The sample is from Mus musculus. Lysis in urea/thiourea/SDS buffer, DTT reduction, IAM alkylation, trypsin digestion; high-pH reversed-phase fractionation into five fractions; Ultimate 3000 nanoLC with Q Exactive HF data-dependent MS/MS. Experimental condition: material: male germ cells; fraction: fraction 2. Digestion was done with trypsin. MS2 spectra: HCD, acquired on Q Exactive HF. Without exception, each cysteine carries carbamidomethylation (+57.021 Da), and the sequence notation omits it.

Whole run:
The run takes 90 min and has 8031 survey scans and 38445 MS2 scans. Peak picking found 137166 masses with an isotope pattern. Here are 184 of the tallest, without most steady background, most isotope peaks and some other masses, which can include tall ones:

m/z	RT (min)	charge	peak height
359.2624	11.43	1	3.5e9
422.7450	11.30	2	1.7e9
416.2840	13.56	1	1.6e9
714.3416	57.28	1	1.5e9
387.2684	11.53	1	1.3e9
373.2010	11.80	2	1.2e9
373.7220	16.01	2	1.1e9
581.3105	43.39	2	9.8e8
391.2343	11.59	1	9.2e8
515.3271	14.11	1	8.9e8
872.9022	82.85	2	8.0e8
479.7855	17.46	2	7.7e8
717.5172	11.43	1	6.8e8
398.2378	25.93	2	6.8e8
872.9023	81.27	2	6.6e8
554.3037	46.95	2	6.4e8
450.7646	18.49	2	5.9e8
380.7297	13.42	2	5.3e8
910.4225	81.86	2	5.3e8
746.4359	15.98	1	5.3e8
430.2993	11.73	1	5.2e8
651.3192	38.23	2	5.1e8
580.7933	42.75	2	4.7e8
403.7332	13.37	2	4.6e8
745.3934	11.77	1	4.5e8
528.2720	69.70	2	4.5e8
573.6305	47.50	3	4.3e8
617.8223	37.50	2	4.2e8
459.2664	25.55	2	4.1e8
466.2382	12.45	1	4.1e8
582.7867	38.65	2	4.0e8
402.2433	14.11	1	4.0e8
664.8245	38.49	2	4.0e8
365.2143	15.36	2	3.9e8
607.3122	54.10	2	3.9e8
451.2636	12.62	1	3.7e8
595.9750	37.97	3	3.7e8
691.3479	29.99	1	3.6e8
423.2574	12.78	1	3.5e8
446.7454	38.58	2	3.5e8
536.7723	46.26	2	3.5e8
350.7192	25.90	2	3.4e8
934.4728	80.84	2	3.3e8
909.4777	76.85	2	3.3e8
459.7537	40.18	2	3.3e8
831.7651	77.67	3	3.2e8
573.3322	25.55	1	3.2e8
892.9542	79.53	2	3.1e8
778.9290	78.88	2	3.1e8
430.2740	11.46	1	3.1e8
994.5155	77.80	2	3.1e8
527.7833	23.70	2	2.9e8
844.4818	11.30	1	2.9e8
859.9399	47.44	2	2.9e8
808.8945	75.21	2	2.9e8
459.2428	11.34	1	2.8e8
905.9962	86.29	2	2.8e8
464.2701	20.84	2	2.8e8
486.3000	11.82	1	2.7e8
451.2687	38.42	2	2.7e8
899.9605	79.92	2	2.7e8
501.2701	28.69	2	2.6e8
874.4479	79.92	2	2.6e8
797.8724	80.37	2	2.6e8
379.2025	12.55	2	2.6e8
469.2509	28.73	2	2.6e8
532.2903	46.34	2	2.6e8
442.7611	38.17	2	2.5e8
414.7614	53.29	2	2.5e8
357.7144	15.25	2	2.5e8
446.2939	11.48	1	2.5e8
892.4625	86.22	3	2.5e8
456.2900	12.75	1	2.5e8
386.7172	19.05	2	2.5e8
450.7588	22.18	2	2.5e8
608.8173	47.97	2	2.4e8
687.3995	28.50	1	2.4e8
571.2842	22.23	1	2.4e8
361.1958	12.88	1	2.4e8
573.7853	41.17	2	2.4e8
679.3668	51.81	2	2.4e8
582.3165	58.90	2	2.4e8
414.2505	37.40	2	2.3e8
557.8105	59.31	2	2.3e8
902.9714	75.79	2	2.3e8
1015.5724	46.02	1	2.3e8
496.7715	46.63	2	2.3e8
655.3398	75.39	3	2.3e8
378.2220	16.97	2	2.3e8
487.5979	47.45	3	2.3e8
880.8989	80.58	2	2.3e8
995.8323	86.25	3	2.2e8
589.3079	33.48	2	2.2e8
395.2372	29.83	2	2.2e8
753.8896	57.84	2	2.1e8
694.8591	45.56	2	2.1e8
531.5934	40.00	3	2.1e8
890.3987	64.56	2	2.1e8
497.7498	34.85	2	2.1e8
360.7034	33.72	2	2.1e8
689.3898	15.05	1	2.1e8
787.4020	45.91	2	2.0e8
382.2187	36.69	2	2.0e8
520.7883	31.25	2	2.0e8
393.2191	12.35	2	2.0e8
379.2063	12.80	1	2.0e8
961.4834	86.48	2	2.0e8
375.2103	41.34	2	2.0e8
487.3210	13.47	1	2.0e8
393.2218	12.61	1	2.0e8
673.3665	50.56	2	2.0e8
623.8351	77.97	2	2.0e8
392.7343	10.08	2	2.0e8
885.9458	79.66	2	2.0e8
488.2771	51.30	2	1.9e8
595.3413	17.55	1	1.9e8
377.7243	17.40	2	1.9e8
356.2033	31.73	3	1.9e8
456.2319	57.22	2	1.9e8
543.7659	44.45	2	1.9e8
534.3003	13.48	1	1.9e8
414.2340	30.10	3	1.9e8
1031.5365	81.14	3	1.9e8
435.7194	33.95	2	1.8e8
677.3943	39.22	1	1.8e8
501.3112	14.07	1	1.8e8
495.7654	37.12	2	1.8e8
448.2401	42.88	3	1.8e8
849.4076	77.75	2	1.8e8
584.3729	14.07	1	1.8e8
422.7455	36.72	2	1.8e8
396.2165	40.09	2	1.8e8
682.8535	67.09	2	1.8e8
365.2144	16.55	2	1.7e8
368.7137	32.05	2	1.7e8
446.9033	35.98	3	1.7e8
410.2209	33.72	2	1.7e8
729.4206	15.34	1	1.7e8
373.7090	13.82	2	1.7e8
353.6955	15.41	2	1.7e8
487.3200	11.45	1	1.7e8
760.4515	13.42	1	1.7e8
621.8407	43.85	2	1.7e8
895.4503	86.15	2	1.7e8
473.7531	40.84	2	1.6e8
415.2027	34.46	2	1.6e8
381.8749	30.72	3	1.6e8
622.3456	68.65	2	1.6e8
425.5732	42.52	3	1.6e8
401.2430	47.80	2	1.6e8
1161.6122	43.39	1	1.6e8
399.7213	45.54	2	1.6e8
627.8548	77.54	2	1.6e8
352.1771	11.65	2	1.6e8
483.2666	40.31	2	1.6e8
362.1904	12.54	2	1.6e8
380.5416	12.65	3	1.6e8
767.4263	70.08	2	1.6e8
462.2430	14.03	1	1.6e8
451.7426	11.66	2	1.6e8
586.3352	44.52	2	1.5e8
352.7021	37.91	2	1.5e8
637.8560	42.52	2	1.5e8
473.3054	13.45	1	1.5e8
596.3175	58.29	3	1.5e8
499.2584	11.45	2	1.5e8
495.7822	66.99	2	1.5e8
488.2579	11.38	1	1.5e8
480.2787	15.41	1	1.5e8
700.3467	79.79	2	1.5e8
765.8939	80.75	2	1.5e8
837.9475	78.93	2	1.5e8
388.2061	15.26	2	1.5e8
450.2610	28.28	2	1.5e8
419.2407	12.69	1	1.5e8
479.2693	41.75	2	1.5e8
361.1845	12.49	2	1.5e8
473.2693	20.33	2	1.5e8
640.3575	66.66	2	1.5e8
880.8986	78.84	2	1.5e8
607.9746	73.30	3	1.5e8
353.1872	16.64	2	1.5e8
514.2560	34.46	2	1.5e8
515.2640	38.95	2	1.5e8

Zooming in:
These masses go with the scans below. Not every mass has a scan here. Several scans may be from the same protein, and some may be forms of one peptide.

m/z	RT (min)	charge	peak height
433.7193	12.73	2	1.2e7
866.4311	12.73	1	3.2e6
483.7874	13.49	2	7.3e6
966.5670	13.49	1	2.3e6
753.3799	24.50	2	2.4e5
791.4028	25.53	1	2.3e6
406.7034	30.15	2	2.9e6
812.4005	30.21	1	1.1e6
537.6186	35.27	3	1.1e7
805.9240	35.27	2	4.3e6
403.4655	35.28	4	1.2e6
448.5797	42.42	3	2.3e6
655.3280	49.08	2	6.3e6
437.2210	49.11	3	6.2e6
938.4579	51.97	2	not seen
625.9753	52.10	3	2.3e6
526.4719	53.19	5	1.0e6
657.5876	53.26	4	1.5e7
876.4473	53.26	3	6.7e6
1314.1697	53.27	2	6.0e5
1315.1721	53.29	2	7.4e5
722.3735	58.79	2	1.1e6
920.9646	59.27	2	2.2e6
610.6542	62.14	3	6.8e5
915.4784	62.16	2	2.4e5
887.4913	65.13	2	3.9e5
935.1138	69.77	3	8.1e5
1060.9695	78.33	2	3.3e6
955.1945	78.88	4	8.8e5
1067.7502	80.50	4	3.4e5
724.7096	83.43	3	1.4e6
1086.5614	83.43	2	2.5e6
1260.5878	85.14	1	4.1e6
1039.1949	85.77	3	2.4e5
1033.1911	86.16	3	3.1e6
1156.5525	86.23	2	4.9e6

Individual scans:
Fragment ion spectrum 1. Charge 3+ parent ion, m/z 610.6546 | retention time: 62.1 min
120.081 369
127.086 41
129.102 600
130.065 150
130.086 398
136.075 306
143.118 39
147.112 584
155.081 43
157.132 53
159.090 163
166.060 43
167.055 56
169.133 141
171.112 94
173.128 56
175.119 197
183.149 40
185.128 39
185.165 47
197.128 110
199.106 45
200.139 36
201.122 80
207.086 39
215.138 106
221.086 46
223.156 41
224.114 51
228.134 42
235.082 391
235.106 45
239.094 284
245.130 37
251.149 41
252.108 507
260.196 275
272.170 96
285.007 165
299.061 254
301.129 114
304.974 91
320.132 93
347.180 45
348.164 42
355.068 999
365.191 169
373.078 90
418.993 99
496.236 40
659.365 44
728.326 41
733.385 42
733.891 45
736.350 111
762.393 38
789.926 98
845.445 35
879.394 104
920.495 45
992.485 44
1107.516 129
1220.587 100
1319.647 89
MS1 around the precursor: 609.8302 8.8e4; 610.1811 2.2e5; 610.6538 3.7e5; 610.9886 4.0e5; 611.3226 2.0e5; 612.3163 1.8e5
Fragment matches: y1 +K = 147.112, y2 +L = 260.196, y12++ = 733.385, y13++ +L = 789.926, b2 +NH = 252.108, b3 +L = 365.191, b4 +M = 496.236, b12++ = 736.350, y1-H2O = 129.102, y1-NH3 = 130.086, b2-NH3 = 235.082, b3-H2O = 347.180, b3-NH3 = 348.164, a2 = 224.114, Imm-Y = 136.075, y12++ isotope = 733.891
Top candidate: NHLMYAVREEVEVLK
Certainty: very strong, 99%

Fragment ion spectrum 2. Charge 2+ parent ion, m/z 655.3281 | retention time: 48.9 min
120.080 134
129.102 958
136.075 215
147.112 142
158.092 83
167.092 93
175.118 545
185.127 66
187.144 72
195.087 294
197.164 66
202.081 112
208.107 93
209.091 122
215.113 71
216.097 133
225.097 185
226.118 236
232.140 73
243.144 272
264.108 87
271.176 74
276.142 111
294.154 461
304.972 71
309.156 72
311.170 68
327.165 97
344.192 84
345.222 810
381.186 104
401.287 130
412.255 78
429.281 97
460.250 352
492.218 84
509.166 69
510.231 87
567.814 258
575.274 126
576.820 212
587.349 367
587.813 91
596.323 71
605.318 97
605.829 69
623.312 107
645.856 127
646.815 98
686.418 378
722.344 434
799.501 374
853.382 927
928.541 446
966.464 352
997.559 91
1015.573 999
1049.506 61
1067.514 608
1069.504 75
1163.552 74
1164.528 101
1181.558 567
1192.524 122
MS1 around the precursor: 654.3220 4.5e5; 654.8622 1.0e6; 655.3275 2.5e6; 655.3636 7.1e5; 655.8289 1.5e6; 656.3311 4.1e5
Fragment matches: y1 +R = 175.118, y2 +G = 232.140, y3 +I = 345.222, y4 +D = 460.250, y5 +D = 575.274, y6 +F = 722.344, y7 +M = 853.382, y8 +I = 966.464, y9 +T = 1067.514, y10 +N = 1181.558, b2 +KN = 243.144, b3 +T = 344.192, y1-NH3 = 158.092, y2-NH3 = 215.113, y9-H2O = 1049.506, y10-H2O = 1163.552, y10-NH3 = 1164.528, b2-NH3 = 226.118, b3-NH3 = 327.165, p-NH3++ = 646.815, internal NT = 216.097, internal MFDD = 509.166, Imm-F = 120.080
Top candidate: KNTIMFDDIGR
Certainty: very strong, 99%

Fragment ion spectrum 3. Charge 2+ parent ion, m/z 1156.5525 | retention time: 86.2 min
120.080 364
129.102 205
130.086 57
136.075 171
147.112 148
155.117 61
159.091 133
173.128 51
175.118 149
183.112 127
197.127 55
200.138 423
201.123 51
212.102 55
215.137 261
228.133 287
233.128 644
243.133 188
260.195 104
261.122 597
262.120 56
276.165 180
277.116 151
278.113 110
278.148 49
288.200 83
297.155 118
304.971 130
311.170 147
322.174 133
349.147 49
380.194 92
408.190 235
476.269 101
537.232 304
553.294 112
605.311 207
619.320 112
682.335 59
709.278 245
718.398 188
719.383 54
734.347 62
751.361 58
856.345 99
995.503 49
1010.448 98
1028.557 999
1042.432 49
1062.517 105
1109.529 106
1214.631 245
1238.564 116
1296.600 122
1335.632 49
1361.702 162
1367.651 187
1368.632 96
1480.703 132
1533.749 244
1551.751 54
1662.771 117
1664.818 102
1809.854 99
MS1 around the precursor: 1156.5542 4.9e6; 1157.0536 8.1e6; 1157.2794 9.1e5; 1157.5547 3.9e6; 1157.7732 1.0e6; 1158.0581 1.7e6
Fragment matches: y1 +K = 147.112, y2 +I = 260.195, y4 +ES = 476.269, y5 +E = 605.311, y6 +L = 718.398, y9 +PNV = 1028.557, y10 +W = 1214.631, y11 +F = 1361.702, y13 +GD = 1533.749, y15 +FE = 1809.854, b2 +EL = 243.133, y1-H2O = 129.102, y1-NH3 = 130.086, b3-H2O = 322.174, a2 = 215.137, internal PNV = 311.170, internal PYF = 408.190, internal PYFE = 537.232, internal PNVLE = 553.294, internal PNVLEE = 682.335, internal PYFEGD = 709.278, Imm-F = 120.080, Imm-Y = 136.075, Imm-W = 159.091
Top candidate: ELPYFEGDFWPNVLEESIK
Certainty: very strong, 99%

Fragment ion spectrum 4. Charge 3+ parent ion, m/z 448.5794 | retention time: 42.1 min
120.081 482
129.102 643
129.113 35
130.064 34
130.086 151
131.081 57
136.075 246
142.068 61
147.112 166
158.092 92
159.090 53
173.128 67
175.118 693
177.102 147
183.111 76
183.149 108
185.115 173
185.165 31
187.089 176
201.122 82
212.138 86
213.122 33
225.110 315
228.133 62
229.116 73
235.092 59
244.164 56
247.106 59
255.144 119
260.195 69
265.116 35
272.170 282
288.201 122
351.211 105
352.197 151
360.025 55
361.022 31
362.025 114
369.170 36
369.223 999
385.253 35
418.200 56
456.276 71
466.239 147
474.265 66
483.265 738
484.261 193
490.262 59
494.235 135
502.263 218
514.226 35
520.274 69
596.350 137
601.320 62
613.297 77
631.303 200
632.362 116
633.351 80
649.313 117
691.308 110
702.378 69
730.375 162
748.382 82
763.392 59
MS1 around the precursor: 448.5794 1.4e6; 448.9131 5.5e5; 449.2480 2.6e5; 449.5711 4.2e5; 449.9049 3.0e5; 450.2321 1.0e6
Fragment matches: y1 +R = 175.118, y2 +P = 272.170, y3 +P = 369.223, y3++ = 185.115, y4 +N = 483.265, y5 +L = 596.350, b4 = 520.274, b5 +E = 649.313, b6 +V = 748.382, y1-NH3 = 158.092, y2-NH3 = 255.144, y3-H2O = 351.211, y3-NH3 = 352.197, y4-NH3 = 466.239, b4-H2O = 502.263, b5-H2O = 631.303, b6-H2O = 730.375, a2 = 265.116, internal VE-CO = 201.122, internal LN = 228.133, internal VE = 229.116, internal KVEV = 456.276, Imm-R = 129.113, Imm-Y = 136.075
Top candidate: EYKVEVLNPPR
Certainty: very strong, 99%

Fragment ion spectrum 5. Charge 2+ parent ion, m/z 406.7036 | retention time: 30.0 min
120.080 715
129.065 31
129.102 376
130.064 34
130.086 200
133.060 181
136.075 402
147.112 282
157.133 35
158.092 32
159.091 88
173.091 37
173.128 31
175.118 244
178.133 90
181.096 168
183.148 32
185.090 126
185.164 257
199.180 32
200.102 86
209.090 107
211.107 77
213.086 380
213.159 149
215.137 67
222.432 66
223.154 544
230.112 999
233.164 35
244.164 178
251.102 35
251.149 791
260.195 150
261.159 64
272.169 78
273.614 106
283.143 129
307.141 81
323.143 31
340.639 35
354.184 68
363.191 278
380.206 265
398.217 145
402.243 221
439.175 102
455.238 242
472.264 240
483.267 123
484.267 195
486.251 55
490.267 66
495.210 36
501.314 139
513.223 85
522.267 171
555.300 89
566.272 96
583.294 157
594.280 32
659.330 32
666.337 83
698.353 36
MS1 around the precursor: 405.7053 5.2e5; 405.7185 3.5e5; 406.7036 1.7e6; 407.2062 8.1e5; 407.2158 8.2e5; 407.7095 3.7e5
Fragment matches: y1 +N = 133.060, y2 +P = 230.112, b2 +HL = 251.149, b3 +F = 398.217, b4 +G = 455.238, b5 +Q = 583.294, y2-NH3 = 213.086, b3-H2O = 380.206, b5-NH3 = 566.272, b5-H2O++ = 283.143, a2 = 223.154, a5 = 555.300, internal LF-CO = 233.164, internal LF = 261.159, Imm-F = 120.080
Top candidate: HLFGQPN
Certainty: strong, 95%

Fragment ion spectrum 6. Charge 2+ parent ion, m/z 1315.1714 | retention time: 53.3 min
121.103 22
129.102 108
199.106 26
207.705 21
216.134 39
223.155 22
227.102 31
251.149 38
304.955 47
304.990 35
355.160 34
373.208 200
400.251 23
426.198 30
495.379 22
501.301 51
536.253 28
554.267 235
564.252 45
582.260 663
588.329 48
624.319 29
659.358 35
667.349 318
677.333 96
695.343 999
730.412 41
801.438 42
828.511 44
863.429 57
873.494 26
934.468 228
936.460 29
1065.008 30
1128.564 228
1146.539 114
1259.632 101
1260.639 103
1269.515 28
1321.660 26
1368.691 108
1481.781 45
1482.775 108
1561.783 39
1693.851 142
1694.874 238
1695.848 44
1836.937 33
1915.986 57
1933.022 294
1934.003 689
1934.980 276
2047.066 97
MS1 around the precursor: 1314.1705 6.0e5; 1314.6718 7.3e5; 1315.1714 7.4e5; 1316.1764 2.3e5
Fragment matches: y3 +PEK = 373.208, y4 +K = 501.301, y5 +S = 588.329, y6 +A = 659.358, y7 +A = 730.412, y8 +A = 801.438, y14 = 1368.691, y15 +L = 1481.781, y17 +PD = 1693.851, y20 +PAA = 1933.022, b7 = 582.260, b8 +L = 695.343, b10 +PA = 863.429, b11 +A = 934.468, b13 +PD = 1146.539, b14 +L = 1259.632, y1-H2O = 129.102, y20-NH3 = 1915.986, b7-H2O = 564.252, b8-H2O = 677.333, a7 = 554.267, a8 = 667.349, internal PE-CO = 199.106, internal SK = 216.134, internal HL-CO = 223.155, internal PE = 227.102, internal HL = 251.149, internal PEQ = 355.160, internal PEQA = 426.198, b14 isotope = 1260.639, y15 isotope = 1482.775
Top candidate: ASSAGAHLPAAPDLPEQAAAAAASKPEK picked at isotope +2
Certainty: strong, 85%
Other possibilities: ASSAGAHLPAAPDLPEQ[+0.9840]AAAAAASKPEK picked at isotope +1 (very weak, 5%)
The extra dalton could be deamidation or an isotope peak.

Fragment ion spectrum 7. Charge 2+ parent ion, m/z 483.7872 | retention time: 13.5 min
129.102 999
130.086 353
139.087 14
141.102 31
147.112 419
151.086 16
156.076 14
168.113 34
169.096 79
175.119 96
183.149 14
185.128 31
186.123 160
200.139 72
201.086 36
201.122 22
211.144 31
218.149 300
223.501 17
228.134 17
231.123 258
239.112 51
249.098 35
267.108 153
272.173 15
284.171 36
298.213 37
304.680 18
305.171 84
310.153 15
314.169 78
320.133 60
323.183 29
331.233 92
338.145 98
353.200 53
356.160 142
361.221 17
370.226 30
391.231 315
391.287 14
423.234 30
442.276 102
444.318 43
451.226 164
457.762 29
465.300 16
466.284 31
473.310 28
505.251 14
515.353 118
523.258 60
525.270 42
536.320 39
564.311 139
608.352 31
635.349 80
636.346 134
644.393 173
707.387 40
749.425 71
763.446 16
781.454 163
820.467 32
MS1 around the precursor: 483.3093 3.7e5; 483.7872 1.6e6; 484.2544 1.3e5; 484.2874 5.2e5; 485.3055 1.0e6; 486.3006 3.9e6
Fragment matches: y1 +K = 147.112, y2 +A = 218.149, y3 +L = 331.233, y4 +L = 444.318, y5 +A = 515.353, y6 +E = 644.393, y7 +H = 781.454, y7++ = 391.231, b2 +GK = 186.123, b3 +H = 323.183, b5 +EA = 523.258, b6 +L = 636.346, b7 +L = 749.425, b8 +A = 820.467, y1-H2O = 129.102, y1-NH3 = 130.086, y2-H2O = 200.139, y2-NH3 = 201.122, y7-H2O = 763.446, b2-H2O = 168.113, b2-NH3 = 169.096, b3-H2O = 305.171, b5-H2O = 505.251, a6 = 608.352, internal AL = 185.128, internal EA = 201.086, internal HE-CO = 239.112, internal HE-H2O = 249.098, internal HE = 267.108, internal ALL = 298.213, internal EAL = 314.169, internal HEA-H2O = 320.133, internal HEA = 338.145, internal HEAL = 451.226
Top candidate: GKHEALLAK
Certainty: very strong, 99%

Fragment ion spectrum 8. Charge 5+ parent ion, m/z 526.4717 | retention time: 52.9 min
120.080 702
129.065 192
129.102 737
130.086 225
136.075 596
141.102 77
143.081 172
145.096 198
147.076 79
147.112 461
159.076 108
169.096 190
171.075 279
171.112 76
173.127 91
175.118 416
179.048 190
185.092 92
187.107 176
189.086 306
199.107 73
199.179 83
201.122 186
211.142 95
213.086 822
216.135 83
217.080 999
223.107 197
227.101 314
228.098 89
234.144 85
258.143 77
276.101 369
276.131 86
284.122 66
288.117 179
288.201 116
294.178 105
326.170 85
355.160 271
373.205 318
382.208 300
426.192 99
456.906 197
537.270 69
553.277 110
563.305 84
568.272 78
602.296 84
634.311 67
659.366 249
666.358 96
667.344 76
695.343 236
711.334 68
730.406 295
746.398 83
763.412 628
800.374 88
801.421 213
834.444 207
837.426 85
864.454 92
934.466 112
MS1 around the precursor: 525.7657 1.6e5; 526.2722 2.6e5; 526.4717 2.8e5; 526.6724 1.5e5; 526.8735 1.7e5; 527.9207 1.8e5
Fragment matches: y1 +K = 147.112, y3 +PE = 373.205, y3++ = 187.107, y6 +ASK = 659.366, y7 +A = 730.406, y14+++ = 456.906, b2 +AS = 159.076, b8 = 695.343, b11 +PAA = 934.466, y1-H2O = 129.102, y1-NH3 = 130.086, y2-H2O = 258.143, b3-H2O = 228.098, a8 = 667.344
Top candidate: ASSAGAHLPAAPDLPEQAAAAAASKPEK picked at isotope +1
Certainty: strong, 90%

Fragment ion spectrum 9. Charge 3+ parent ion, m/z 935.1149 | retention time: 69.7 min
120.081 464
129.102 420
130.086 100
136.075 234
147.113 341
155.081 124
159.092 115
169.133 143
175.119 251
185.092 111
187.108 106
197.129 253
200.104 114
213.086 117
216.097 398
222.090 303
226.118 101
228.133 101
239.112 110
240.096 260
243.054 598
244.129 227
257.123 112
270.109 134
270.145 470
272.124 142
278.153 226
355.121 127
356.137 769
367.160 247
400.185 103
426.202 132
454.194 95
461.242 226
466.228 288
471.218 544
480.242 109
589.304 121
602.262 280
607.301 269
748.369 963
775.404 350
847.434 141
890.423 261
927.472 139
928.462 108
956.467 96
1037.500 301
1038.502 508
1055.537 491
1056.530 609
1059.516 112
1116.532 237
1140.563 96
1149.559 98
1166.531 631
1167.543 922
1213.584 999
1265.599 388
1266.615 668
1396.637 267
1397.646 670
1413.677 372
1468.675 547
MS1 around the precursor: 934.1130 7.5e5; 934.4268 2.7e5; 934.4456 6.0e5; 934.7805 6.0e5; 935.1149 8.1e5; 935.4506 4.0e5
Fragment matches: y1 +K = 147.113, y2 +M = 278.153, y6 = 748.369, y7 +V = 847.434, y9 +PD = 1059.516, y10 +G = 1116.532, y11 +P = 1213.584, y11++ = 607.301, b2 +VP = 197.129, b10 = 927.472, b11 +E = 1056.530, y1-H2O = 129.102, y1-NH3 = 130.086, b11-H2O = 1038.502, a2 = 169.133, internal GPD = 270.109, internal PSS = 272.124, internal PGPD = 367.160, internal PGPDV = 466.228, internal PMLEM = 602.262
Top candidate: VPTPSSVTSAETSSQQPGPDVPMLEMK picked at isotope +3
Certainty: strong, 90%

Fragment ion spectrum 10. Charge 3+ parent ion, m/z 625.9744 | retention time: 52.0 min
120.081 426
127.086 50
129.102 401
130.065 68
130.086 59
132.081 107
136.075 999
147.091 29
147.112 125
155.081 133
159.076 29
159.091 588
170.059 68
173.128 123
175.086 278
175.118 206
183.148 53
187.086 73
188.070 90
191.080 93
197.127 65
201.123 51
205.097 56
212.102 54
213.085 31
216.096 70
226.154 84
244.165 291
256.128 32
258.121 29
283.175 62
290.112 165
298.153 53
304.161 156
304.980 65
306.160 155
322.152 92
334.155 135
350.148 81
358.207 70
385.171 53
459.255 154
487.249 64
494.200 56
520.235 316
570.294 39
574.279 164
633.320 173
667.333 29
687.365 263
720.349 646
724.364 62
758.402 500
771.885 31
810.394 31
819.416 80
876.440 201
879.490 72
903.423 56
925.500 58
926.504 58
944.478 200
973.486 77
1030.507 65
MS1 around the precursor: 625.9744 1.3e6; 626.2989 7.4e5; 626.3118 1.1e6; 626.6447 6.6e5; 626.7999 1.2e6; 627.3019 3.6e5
Fragment matches: y1 +R = 175.118, y2 +E = 304.161, y4 +SE = 520.235, y5 +I = 633.320, y6 +S = 720.349, y7 +V = 819.416, y8 +G = 876.440, y9 +P = 973.486, y9++ = 487.249, y10 +G = 1030.507, y15++ = 771.885, b2 +FW = 334.155, b8 = 903.423, a2 = 306.160, internal GPG = 212.102, internal PGT = 256.128, internal KPG = 283.175, internal PGTE = 385.171, Imm-F = 120.081, Imm-W = 159.091
Top candidate: FWKPGTEGPGVSISEER
Certainty: very strong, 99%
Likely also present: GSYWAIDTNPK (2+, m/z 626.30): y1 = 147.112, y2 = 244.165, y3 = 358.207, y4 = 459.255, b4 = 494.200, y5 = 574.279, y6 = 687.365, y7 = 758.402, y8 = 944.478

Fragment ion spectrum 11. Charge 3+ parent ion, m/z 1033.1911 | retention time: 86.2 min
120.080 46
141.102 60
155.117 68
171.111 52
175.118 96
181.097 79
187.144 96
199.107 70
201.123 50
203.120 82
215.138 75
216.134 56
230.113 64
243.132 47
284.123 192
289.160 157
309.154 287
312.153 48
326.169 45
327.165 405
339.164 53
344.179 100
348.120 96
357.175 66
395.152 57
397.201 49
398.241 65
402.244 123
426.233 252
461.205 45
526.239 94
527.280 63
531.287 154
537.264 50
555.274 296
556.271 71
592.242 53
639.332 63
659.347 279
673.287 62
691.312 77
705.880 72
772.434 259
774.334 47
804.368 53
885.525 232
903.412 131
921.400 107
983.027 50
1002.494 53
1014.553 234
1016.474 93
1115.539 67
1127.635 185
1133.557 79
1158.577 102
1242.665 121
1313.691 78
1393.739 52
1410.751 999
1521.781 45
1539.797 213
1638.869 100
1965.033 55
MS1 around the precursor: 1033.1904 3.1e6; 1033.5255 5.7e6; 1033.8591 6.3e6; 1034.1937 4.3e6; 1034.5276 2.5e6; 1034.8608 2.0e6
Fragment matches: y1 +R = 175.118, y2 +N = 289.160, y3 +L = 402.244, y4 +E = 531.287, y5 +Q = 659.347, y6 +L = 772.434, y7 +L = 885.525, y8 +E = 1014.553, y9 +L = 1127.635, y10 +D = 1242.665, y11 +A = 1313.691, y12 +P = 1410.751, y12++ = 705.880, y13 +E = 1539.797, y14 +V = 1638.869, y17 +PTQ = 1965.033, y17++ = 983.027, b6 = 691.312, b8 +TE = 921.400, b10 +LV = 1133.557, y12-NH3 = 1393.739, y13-H2O = 1521.781, b9-H2O = 1016.474, b10-H2O = 1115.539, a2 = 203.120, internal PT-CO = 171.111, internal PT-H2O = 181.097, internal LT-CO = 187.144, internal PT = 199.107, internal LT = 215.138, internal TQ = 230.113, internal EL = 243.132, internal PAD = 284.123, internal PTQ-H2O = 309.154, internal VEP = 326.169, internal PTQ = 327.165, internal QVE-H2O = 339.164, internal LTE = 344.179, internal MSE = 348.120, internal QVE = 357.175, internal VPTQ = 426.233, internal SEML = 461.205, internal PTQVE = 555.274, internal PADLEL = 639.332
Top candidate: VMSEMLTELVPTQVEPADLELLQELNR
Certainty: very strong, 99%

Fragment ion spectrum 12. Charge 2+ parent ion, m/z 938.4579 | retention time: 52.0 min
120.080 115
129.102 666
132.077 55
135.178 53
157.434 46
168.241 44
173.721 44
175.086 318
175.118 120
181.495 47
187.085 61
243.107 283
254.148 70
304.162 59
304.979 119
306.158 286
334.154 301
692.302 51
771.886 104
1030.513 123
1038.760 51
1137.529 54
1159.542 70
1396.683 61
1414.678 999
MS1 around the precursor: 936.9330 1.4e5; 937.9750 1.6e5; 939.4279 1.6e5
Same neutral mass as scan 10, in a different charge state and at about the same time. Recurring here: scan 10's b2, y1, y2, y10 and y15++.
Fragment matches: y1 +R = 175.118, y2 +E = 304.162, y10 = 1030.513, y11 +E = 1159.542, y14 +PGT = 1414.678, y15++ +K = 771.886, b2 +FW = 334.154, y14-H2O = 1396.683, a2 = 306.158, internal PGV = 254.148, Imm-F = 120.080
Top candidate: FWKPGTEGPGVSISEER
Certainty: strong, 90%

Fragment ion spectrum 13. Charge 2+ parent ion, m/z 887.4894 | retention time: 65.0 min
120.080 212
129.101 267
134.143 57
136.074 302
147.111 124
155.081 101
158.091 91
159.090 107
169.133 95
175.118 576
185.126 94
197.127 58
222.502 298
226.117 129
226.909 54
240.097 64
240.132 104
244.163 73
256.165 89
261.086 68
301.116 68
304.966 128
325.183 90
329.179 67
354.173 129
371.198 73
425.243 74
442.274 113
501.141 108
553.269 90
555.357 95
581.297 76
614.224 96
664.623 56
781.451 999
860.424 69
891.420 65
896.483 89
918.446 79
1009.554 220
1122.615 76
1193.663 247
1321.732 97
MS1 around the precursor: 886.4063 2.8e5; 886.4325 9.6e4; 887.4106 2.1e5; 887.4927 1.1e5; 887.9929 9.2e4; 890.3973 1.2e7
Fragment matches: y1 +R = 175.118, y4 +PAV = 442.274, y5 +L = 555.357, y7 +PE = 781.451, y8 +D = 896.483, y9 +L = 1009.554, y11 +AI = 1193.663, y12 +Q = 1321.732, b2 +VP = 197.127, b3 +Q = 325.183, b5 +QQ = 581.297, y1-NH3 = 158.091, y4-NH3 = 425.243, a2 = 169.133, internal AI = 185.126, internal PQ = 226.117, internal PQQ = 354.173, internal PQQQA = 553.269
Top candidate: VPQQQAILDPELPAVR
Certainty: very strong, 99%

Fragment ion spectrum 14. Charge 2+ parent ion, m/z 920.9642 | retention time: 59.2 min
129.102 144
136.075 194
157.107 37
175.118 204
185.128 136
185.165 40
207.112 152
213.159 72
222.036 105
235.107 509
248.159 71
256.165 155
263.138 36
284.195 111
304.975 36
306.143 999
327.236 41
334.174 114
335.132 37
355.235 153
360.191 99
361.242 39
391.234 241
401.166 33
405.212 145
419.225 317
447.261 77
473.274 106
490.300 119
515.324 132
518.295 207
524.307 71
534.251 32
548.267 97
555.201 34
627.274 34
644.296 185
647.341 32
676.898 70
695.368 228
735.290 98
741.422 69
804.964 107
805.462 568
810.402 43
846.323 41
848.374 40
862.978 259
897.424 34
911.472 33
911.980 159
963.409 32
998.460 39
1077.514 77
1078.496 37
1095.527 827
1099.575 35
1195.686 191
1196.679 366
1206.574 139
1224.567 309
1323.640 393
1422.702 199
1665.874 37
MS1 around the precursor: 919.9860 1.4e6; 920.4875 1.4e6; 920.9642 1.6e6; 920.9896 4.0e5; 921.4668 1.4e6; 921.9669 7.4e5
Fragment matches: y2 +TK = 248.159, y3 +I = 361.242, y4 +Y = 524.307, y6 +GN = 695.368, y7 +D = 810.402, y8 +S = 897.424, y10 +PT = 1095.527, y10++ = 548.267, y11 +E = 1224.567, y12 +V = 1323.640, y13 +V = 1422.702, b2 +YA = 235.107, b3 +A = 306.143, b4 +L = 419.225, b5 +V = 518.295, y1-H2O = 129.102, y10-H2O = 1077.514, y10-NH3 = 1078.496, a2 = 207.112, a4 = 391.234, a5 = 490.300, internal AL = 185.128, internal LV-CO = 185.165, internal LV = 213.159, internal AAL = 256.165, internal ALV = 284.195, internal GNY = 335.132, internal AALV = 355.235, internal PTSD = 401.166, Imm-Y = 136.075
Top candidate: YAALVVEPTSDGNYITK
Certainty: very strong, 99%

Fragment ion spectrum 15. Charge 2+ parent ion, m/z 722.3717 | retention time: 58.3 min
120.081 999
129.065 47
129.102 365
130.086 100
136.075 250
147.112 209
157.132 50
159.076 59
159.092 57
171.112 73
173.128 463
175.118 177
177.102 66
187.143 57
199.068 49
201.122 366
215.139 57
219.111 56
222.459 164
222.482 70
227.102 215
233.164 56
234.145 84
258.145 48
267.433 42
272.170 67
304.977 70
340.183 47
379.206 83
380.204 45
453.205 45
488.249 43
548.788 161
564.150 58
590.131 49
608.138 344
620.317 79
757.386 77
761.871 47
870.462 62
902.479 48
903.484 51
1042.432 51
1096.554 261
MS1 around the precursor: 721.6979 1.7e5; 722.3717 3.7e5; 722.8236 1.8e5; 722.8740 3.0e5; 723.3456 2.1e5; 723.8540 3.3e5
Fragment matches: y1 +K = 147.112, y2 +S = 234.145, y6 = 620.317, y7 +H = 757.386, y8 +I = 870.462, y10 +PE = 1096.554, y10++ = 548.788, b2 +SI = 201.122, y1-H2O = 129.102, y1-NH3 = 130.086, a2 = 173.128, internal AS = 159.076, internal PE = 227.102, internal PEI = 340.183, internal IHSD = 453.205, Imm-F = 120.081
Top candidate: SIFPEIHSDLASK
Certainty: very strong, 99%

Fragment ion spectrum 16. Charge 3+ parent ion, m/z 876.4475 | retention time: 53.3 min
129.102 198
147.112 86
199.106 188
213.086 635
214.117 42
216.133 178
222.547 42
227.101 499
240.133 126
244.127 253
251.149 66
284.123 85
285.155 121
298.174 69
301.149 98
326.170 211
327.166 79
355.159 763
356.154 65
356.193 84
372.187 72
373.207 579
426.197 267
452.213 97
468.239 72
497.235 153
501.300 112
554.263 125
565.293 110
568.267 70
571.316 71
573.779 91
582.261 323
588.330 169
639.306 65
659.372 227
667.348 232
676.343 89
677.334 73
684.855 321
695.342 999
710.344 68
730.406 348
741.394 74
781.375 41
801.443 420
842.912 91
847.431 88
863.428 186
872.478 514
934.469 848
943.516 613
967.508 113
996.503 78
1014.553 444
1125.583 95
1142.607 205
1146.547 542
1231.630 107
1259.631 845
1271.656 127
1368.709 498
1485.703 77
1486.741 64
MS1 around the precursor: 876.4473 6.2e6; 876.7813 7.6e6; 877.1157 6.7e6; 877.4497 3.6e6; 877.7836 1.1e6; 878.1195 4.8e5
Fragment matches: y1 +K = 147.112, y3 +PE = 373.207, y4 +K = 501.300, y5 +S = 588.330, y6 +A = 659.372, y7 +A = 730.406, y8 +A = 801.443, y9 +A = 872.478, y10 +A = 943.516, y11 +A = 1014.553, y12 +Q = 1142.607, y13 +E = 1271.656, y14 +P = 1368.709, y14++ = 684.855, y15++ +L = 741.394, y17++ +PD = 847.431, b7 = 582.261, b8 +L = 695.342, b10 +PA = 863.428, b11 +A = 934.469, b13 +PD = 1146.547, b13++ = 573.779, b14 +L = 1259.631, b18++ = 842.912, y1-H2O = 129.102, y12-NH3 = 1125.583, y14-NH3++ = 676.343, b5-H2O = 356.154, b8-H2O = 677.334, a7 = 554.263, a8 = 667.348, a14 = 1231.630, internal PE-CO = 199.106, internal PD = 213.086, internal AAA = 214.117, internal SK = 216.133, internal PE = 227.101, internal PAA = 240.133, internal HL = 251.149, internal APD = 284.123, internal AAAA = 285.155, internal AAAS = 301.149, internal PDL = 326.170, internal PEQ = 355.159, internal PEQA = 426.197, internal PAAPD = 452.213, internal LPEQ = 468.239, internal PEQAA = 497.235, internal PAAPDL = 565.293, internal PEQAAA = 568.267
Top candidate: ASSAGAHLPAAPDLPEQAAAAAASKPEK
Certainty: very strong, 99%

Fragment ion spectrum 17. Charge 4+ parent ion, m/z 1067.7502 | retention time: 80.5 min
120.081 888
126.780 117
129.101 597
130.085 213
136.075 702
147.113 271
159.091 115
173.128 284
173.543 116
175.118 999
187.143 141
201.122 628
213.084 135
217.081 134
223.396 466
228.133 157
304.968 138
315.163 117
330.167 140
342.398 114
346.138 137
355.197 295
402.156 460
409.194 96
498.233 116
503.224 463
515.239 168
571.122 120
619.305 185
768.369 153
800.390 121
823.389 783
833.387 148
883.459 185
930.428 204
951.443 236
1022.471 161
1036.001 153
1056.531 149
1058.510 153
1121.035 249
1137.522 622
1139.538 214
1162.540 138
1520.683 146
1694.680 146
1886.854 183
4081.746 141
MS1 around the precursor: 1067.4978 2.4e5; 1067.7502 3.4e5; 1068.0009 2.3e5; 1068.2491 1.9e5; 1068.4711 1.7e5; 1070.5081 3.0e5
Fragment matches: y1 +R = 175.118, y5 = 619.305, y7 +GF = 823.389, y8 +Q = 951.443, y9 +A = 1022.471, y10 +D = 1137.522, b4 = 503.224, b8 = 883.459, y4-NH3 = 515.239, b21-H2O++ = 1162.540, Imm-F = 120.081
Top candidate: KMQDPAVLAQGQDSECEGLFHSSSISTLLDAQGFSDLER picked at isotope +1
Certainty: weak, 60%

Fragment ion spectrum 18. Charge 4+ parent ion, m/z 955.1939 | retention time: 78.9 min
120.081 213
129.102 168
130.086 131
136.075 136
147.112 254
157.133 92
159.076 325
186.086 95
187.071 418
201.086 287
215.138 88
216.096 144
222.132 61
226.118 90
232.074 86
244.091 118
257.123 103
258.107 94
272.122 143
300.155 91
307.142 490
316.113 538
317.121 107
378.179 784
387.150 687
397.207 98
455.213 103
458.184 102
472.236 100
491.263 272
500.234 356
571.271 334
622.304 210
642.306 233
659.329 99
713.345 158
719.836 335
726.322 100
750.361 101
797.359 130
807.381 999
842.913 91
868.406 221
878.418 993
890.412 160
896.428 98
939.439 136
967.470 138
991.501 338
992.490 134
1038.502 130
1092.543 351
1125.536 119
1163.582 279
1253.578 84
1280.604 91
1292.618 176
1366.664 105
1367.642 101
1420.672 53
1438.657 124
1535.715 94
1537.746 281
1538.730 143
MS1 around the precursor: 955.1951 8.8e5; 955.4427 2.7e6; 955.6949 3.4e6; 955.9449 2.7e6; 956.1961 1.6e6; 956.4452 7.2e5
Fragment matches: y1 +K = 147.112, y2 +C = 307.142, y3 +A = 378.179, y4 +I = 491.263, y5 +M = 622.304, y6 +Q = 750.361, y7 +G = 807.381, y8 +A = 878.418, y9 +L = 991.501, y10 +T = 1092.543, y11 +A = 1163.582, y12 +E = 1292.618, y14 +GA = 1420.672, y15 +D = 1535.715, b2 +DA = 187.071, b3 +E = 316.113, b4 +A = 387.150, b5 +L = 500.234, b6 +A = 571.271, b7 +A = 642.306, b8 +A = 713.345, b12 = 1253.578, b13 +N = 1367.642, b14 +A = 1438.657, b14++ = 719.836, b15 +V = 1537.746, y1-H2O = 129.102, y1-NH3 = 130.086, b18-NH3++ = 868.406, a2 = 159.076, a5 = 472.236, internal NA = 186.086, internal AE = 201.086, internal TL = 215.138, internal SAG = 216.096, internal AC = 232.074, internal NE = 244.091, internal QQ = 257.123, internal GAE = 258.107, internal AEA = 272.122, Imm-F = 120.081
Top candidate: DAEALAAAQQHFNAVSAGLSSNEDGAEATLAGQMIACK
Certainty: very strong, 99%

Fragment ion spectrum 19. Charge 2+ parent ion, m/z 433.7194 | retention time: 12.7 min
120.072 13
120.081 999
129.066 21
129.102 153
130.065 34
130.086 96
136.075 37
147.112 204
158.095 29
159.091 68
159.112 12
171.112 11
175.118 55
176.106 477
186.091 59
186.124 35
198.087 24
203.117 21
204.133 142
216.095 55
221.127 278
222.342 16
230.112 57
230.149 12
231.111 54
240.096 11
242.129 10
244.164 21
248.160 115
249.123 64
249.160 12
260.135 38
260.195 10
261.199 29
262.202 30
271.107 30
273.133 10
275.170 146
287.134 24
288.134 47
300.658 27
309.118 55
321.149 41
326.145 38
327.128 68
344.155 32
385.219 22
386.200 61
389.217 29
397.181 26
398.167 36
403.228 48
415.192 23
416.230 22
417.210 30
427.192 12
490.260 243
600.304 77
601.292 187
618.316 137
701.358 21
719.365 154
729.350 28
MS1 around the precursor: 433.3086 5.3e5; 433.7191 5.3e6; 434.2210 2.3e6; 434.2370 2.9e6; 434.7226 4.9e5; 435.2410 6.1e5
Fragment matches: y1 +K = 147.112, y2 +G = 204.133, y3 +A = 275.170, y4 +Q = 403.228, y5 +S = 490.260, y6 +Q = 618.316, y7 +T = 719.365, b2 +FT = 249.123, y1-H2O = 129.102, y1-NH3 = 130.086, y2-H2O = 186.124, y4-H2O = 385.219, y4-NH3 = 386.200, y6-H2O = 600.304, y6-NH3 = 601.292, y6-H2O++ = 300.658, y7-H2O = 701.358, b2-H2O = 231.111, a2 = 221.127, internal AG = 129.066, internal QS-H2O = 198.087, internal QS = 216.095, internal TQ = 230.112, internal SQA = 287.134, internal QSQ-H2O = 326.145, internal QSQ = 344.155, internal QSQA = 415.192, Imm-F = 120.081
Top candidate: FTQSQAGK
Certainty: very strong, 99%

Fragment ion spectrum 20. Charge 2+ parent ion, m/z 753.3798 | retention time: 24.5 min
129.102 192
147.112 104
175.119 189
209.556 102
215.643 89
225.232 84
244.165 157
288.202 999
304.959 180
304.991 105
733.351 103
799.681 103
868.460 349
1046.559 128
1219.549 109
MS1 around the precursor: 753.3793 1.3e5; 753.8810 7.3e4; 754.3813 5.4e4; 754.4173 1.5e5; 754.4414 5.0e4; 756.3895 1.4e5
Fragment matches: y1 +R = 175.119, y2 +L = 288.202, y7 = 868.460
Top candidate: KGWHEHVTQDLR
Certainty: strong, 90%

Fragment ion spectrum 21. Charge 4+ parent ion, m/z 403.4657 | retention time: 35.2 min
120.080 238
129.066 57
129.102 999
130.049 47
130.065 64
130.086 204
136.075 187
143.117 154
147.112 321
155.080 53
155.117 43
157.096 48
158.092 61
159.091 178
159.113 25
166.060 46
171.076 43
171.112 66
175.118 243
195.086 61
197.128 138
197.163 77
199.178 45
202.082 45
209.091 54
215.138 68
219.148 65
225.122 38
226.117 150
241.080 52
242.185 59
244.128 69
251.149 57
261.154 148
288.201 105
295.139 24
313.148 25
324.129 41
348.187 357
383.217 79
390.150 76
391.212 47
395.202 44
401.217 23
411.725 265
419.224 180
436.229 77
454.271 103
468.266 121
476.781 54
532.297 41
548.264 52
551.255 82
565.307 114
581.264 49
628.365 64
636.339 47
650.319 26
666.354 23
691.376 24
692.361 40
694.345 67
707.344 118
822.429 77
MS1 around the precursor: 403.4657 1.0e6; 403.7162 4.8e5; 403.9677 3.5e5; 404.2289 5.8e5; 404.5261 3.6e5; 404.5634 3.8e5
Fragment matches: y1 +K = 147.112, y2 +N = 261.154, y3 +S = 348.187, y4 +A = 419.224, y5 +E = 548.264, y7++ +LQ = 395.202, b2 +KI = 242.185, b6 = 628.365, b7++ +H = 383.217, b8++ +G = 411.725, b9++ +L = 468.266, b10++ +Q = 532.297, y1-H2O = 129.102, y1-NH3 = 130.086, y2-NH3 = 244.128, y4-H2O = 401.217, internal HGLQ = 436.229
Top candidate: KITDGLHGLQEASNK
Certainty: very strong, 99%

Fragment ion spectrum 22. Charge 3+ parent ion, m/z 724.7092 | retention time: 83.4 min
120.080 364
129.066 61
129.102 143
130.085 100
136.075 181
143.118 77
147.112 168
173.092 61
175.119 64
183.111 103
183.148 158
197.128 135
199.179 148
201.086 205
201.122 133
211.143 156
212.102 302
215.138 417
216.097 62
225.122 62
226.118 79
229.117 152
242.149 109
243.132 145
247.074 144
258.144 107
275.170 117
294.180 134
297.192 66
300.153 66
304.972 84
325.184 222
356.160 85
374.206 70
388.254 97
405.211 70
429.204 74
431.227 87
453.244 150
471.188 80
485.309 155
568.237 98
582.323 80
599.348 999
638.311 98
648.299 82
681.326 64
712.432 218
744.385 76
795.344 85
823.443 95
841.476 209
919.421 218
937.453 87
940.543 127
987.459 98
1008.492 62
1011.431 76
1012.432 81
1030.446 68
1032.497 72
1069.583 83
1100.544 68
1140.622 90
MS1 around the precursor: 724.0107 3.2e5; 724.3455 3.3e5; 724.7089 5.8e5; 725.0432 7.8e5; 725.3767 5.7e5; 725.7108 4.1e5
Fragment matches: y1 +K = 147.112, y2 +Q = 275.170, y3 +I = 388.254, y5 +PN = 599.348, y6 +I = 712.432, y7 +E = 841.476, y8 +V = 940.543, y9 +E = 1069.583, y10 +A = 1140.622, b2 +EI = 243.132, b8 = 919.421, b9 +I = 1032.497, y1-H2O = 129.102, y1-NH3 = 130.085, y2-NH3 = 258.144, y5-NH3 = 582.323, b2-H2O = 225.122, b3-H2O = 356.160, b4-H2O = 471.188, b5-H2O = 568.237, b6-H2O = 681.326, a2 = 215.138, internal AE-CO = 173.092, internal PL-CO = 183.148, internal AE = 201.086, internal EV-CO = 201.122, internal PL = 211.143, internal PN = 212.102, internal EV = 229.117, internal IQ = 242.149, internal MD = 247.074, internal AEV = 300.153, internal IPN = 325.184, internal PLY = 374.206, internal YGIA = 405.211, internal PLYG = 431.227, internal PNIQ = 453.244, Imm-Y = 136.075
Top candidate: EIMDPLYGIAEVEIPNIQK
Certainty: very strong, 99%

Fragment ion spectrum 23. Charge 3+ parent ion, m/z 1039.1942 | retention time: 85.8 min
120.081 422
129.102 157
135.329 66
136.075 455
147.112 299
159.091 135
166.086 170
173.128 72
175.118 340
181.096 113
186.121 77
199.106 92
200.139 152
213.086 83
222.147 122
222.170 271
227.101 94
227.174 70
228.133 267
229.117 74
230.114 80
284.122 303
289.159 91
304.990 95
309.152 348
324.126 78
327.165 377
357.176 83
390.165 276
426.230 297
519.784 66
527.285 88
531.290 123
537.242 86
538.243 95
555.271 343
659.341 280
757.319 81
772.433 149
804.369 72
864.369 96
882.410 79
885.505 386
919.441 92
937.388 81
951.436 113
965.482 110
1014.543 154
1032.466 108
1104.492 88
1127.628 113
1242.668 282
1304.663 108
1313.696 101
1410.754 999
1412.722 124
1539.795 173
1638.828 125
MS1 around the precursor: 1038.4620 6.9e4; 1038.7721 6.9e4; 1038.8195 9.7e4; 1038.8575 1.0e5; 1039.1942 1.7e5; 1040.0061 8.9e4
Fragment matches: y1 +R = 175.118, y2 +N = 289.159, y4 +EL = 531.290, y5 +Q = 659.341, y6 +L = 772.433, y7 +L = 885.505, y8 +E = 1014.543, y9 +L = 1127.628, y10 +D = 1242.668, y11 +A = 1313.696, y12 +P = 1410.754, y13 +E = 1539.795, y14 +V = 1638.828, b8 = 937.388, b9-H2O = 1032.466, internal PAD = 284.122, internal PTQ-H2O = 309.152, internal PTQ = 327.165, internal QVE = 357.176, internal EM[+15.9949]L = 390.165, internal VPTQ = 426.230, internal PTQVE = 555.271
Top candidate: VMSEM[+15.9949]LTELVPTQVEPADLELLQELNR picked at isotope +2
Certainty: weak, 55%
Other possibilities: VM[+15.9949]SEMLTELVPTQVEPADLELLQELNR picked at isotope +2 (weak, 40%)
The site of the modification is ambiguous.

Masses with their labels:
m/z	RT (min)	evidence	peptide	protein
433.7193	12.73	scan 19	FTQSQAGK	Smc2
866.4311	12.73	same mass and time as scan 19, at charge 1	FTQSQAGK	Smc2
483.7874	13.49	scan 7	GKHEALLAK	Smc2
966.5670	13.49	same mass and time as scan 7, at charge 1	GKHEALLAK	Smc2
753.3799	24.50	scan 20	KGWHEHVTQDLR	Crebbp
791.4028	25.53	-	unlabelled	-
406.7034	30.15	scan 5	HLFGQPN	Smc2
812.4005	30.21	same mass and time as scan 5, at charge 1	HLFGQPN	Smc2
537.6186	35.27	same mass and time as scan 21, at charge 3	KITDGLHGLQEASNK	Smc2
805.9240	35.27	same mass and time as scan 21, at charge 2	KITDGLHGLQEASNK	Smc2
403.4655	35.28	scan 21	KITDGLHGLQEASNK	Smc2
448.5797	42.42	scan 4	EYKVEVLNPPR	Ublcp1
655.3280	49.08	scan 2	KNTIMFDDIGR	Ublcp1
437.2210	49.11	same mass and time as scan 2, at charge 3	KNTIMFDDIGR	Ublcp1
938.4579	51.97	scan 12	FWKPGTEGPGVSISEER	Dhx35
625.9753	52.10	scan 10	FWKPGTEGPGVSISEER	Dhx35
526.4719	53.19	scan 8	ASSAGAHLPAAPDLPEQAAAAAASKPEK picked at isotope +1	Tsc22d3
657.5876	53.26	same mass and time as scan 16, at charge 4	ASSAGAHLPAAPDLPEQAAAAAASKPEK	Tsc22d3
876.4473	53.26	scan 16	ASSAGAHLPAAPDLPEQAAAAAASKPEK	Tsc22d3
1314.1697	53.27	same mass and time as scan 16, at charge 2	ASSAGAHLPAAPDLPEQAAAAAASKPEK	Tsc22d3
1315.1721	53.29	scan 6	ASSAGAHLPAAPDLPEQAAAAAASKPEK picked at isotope +2	Tsc22d3
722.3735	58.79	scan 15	SIFPEIHSDLASK	Arhgap17
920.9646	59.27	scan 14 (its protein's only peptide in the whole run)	YAALVVEPTSDGNYITK	Pola1 (rests on one peptide)
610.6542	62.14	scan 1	NHLMYAVREEVEVLK	Tsc22d3 (or a close relative)
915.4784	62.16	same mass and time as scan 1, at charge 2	NHLMYAVREEVEVLK	Tsc22d3 (or a close relative)
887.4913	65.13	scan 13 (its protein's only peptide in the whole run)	VPQQQAILDPELPAVR	Cgas (rests on one peptide)
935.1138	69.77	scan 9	VPTPSSVTSAETSSQQPGPDVPMLEMK picked at isotope +3	Crebbp
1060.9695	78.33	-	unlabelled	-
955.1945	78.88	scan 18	DAEALAAAQQHFNAVSAGLSSNEDGAEATLAGQMIACK	Smc2
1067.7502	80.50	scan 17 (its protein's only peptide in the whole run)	KMQDPAVLAQGQDSECEGLFHSSSISTLLDAQGFSDLER picked at isotope +1 (uncertain)	Ppfibp1, if the peptide is right (rests on one peptide)
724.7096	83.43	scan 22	EIMDPLYGIAEVEIPNIQK	Arhgap17
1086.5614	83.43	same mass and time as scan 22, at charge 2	EIMDPLYGIAEVEIPNIQK	Arhgap17
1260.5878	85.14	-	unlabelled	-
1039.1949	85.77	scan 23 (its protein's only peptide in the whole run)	VMSEM[+15.9949]LTELVPTQVEPADLELLQELNR picked at isotope +2 (site uncertain)	Tom1 (rests on one peptide)
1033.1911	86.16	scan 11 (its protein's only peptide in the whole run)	VMSEMLTELVPTQVEPADLELLQELNR	Tom1 (rests on one peptide)
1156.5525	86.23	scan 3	ELPYFEGDFWPNVLEESIK	Crebbp (or a close relative)

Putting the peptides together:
- Scans 1, 6, 8 and 16: 2 peptides of Isoform 4 of TSC22 domain family protein 3 (Tsc22d3, Q9Z2S7-4). These scans cover residues 6-33 and 160-174 of its 234 residues. 1 of the peptides could also come from a close relative.
- Scans 2 and 4: 2 peptides of Ubiquitin-like domain-containing CTD phosphatase 1 (Ublcp1, Q8BGR9). These scans cover residues 124-134 and 246-256 of its 318 residues.
- Scans 3, 9 and 20: 3 peptides of Histone lysine acetyltransferase CREBBP (Crebbp, P45481). These scans cover residues 589-600, 973-999 and 1537-1555 of its 2441 residues. 1 of the peptides could also come from a close relative.
- Scans 5, 7, 18, 19 and 21: 5 peptides of Structural maintenance of chromosomes protein 2 (Smc2, Q8CG48). These scans cover residues 354-406, 494-502, 946-952 and 1171-1178 of its 1191 residues.
- Scans 15 and 22: 2 peptides of Rho GTPase-activating protein 17 (Arhgap17, Q3UIA2). These scans cover residues 118-136 and 815-827 of its 846 residues.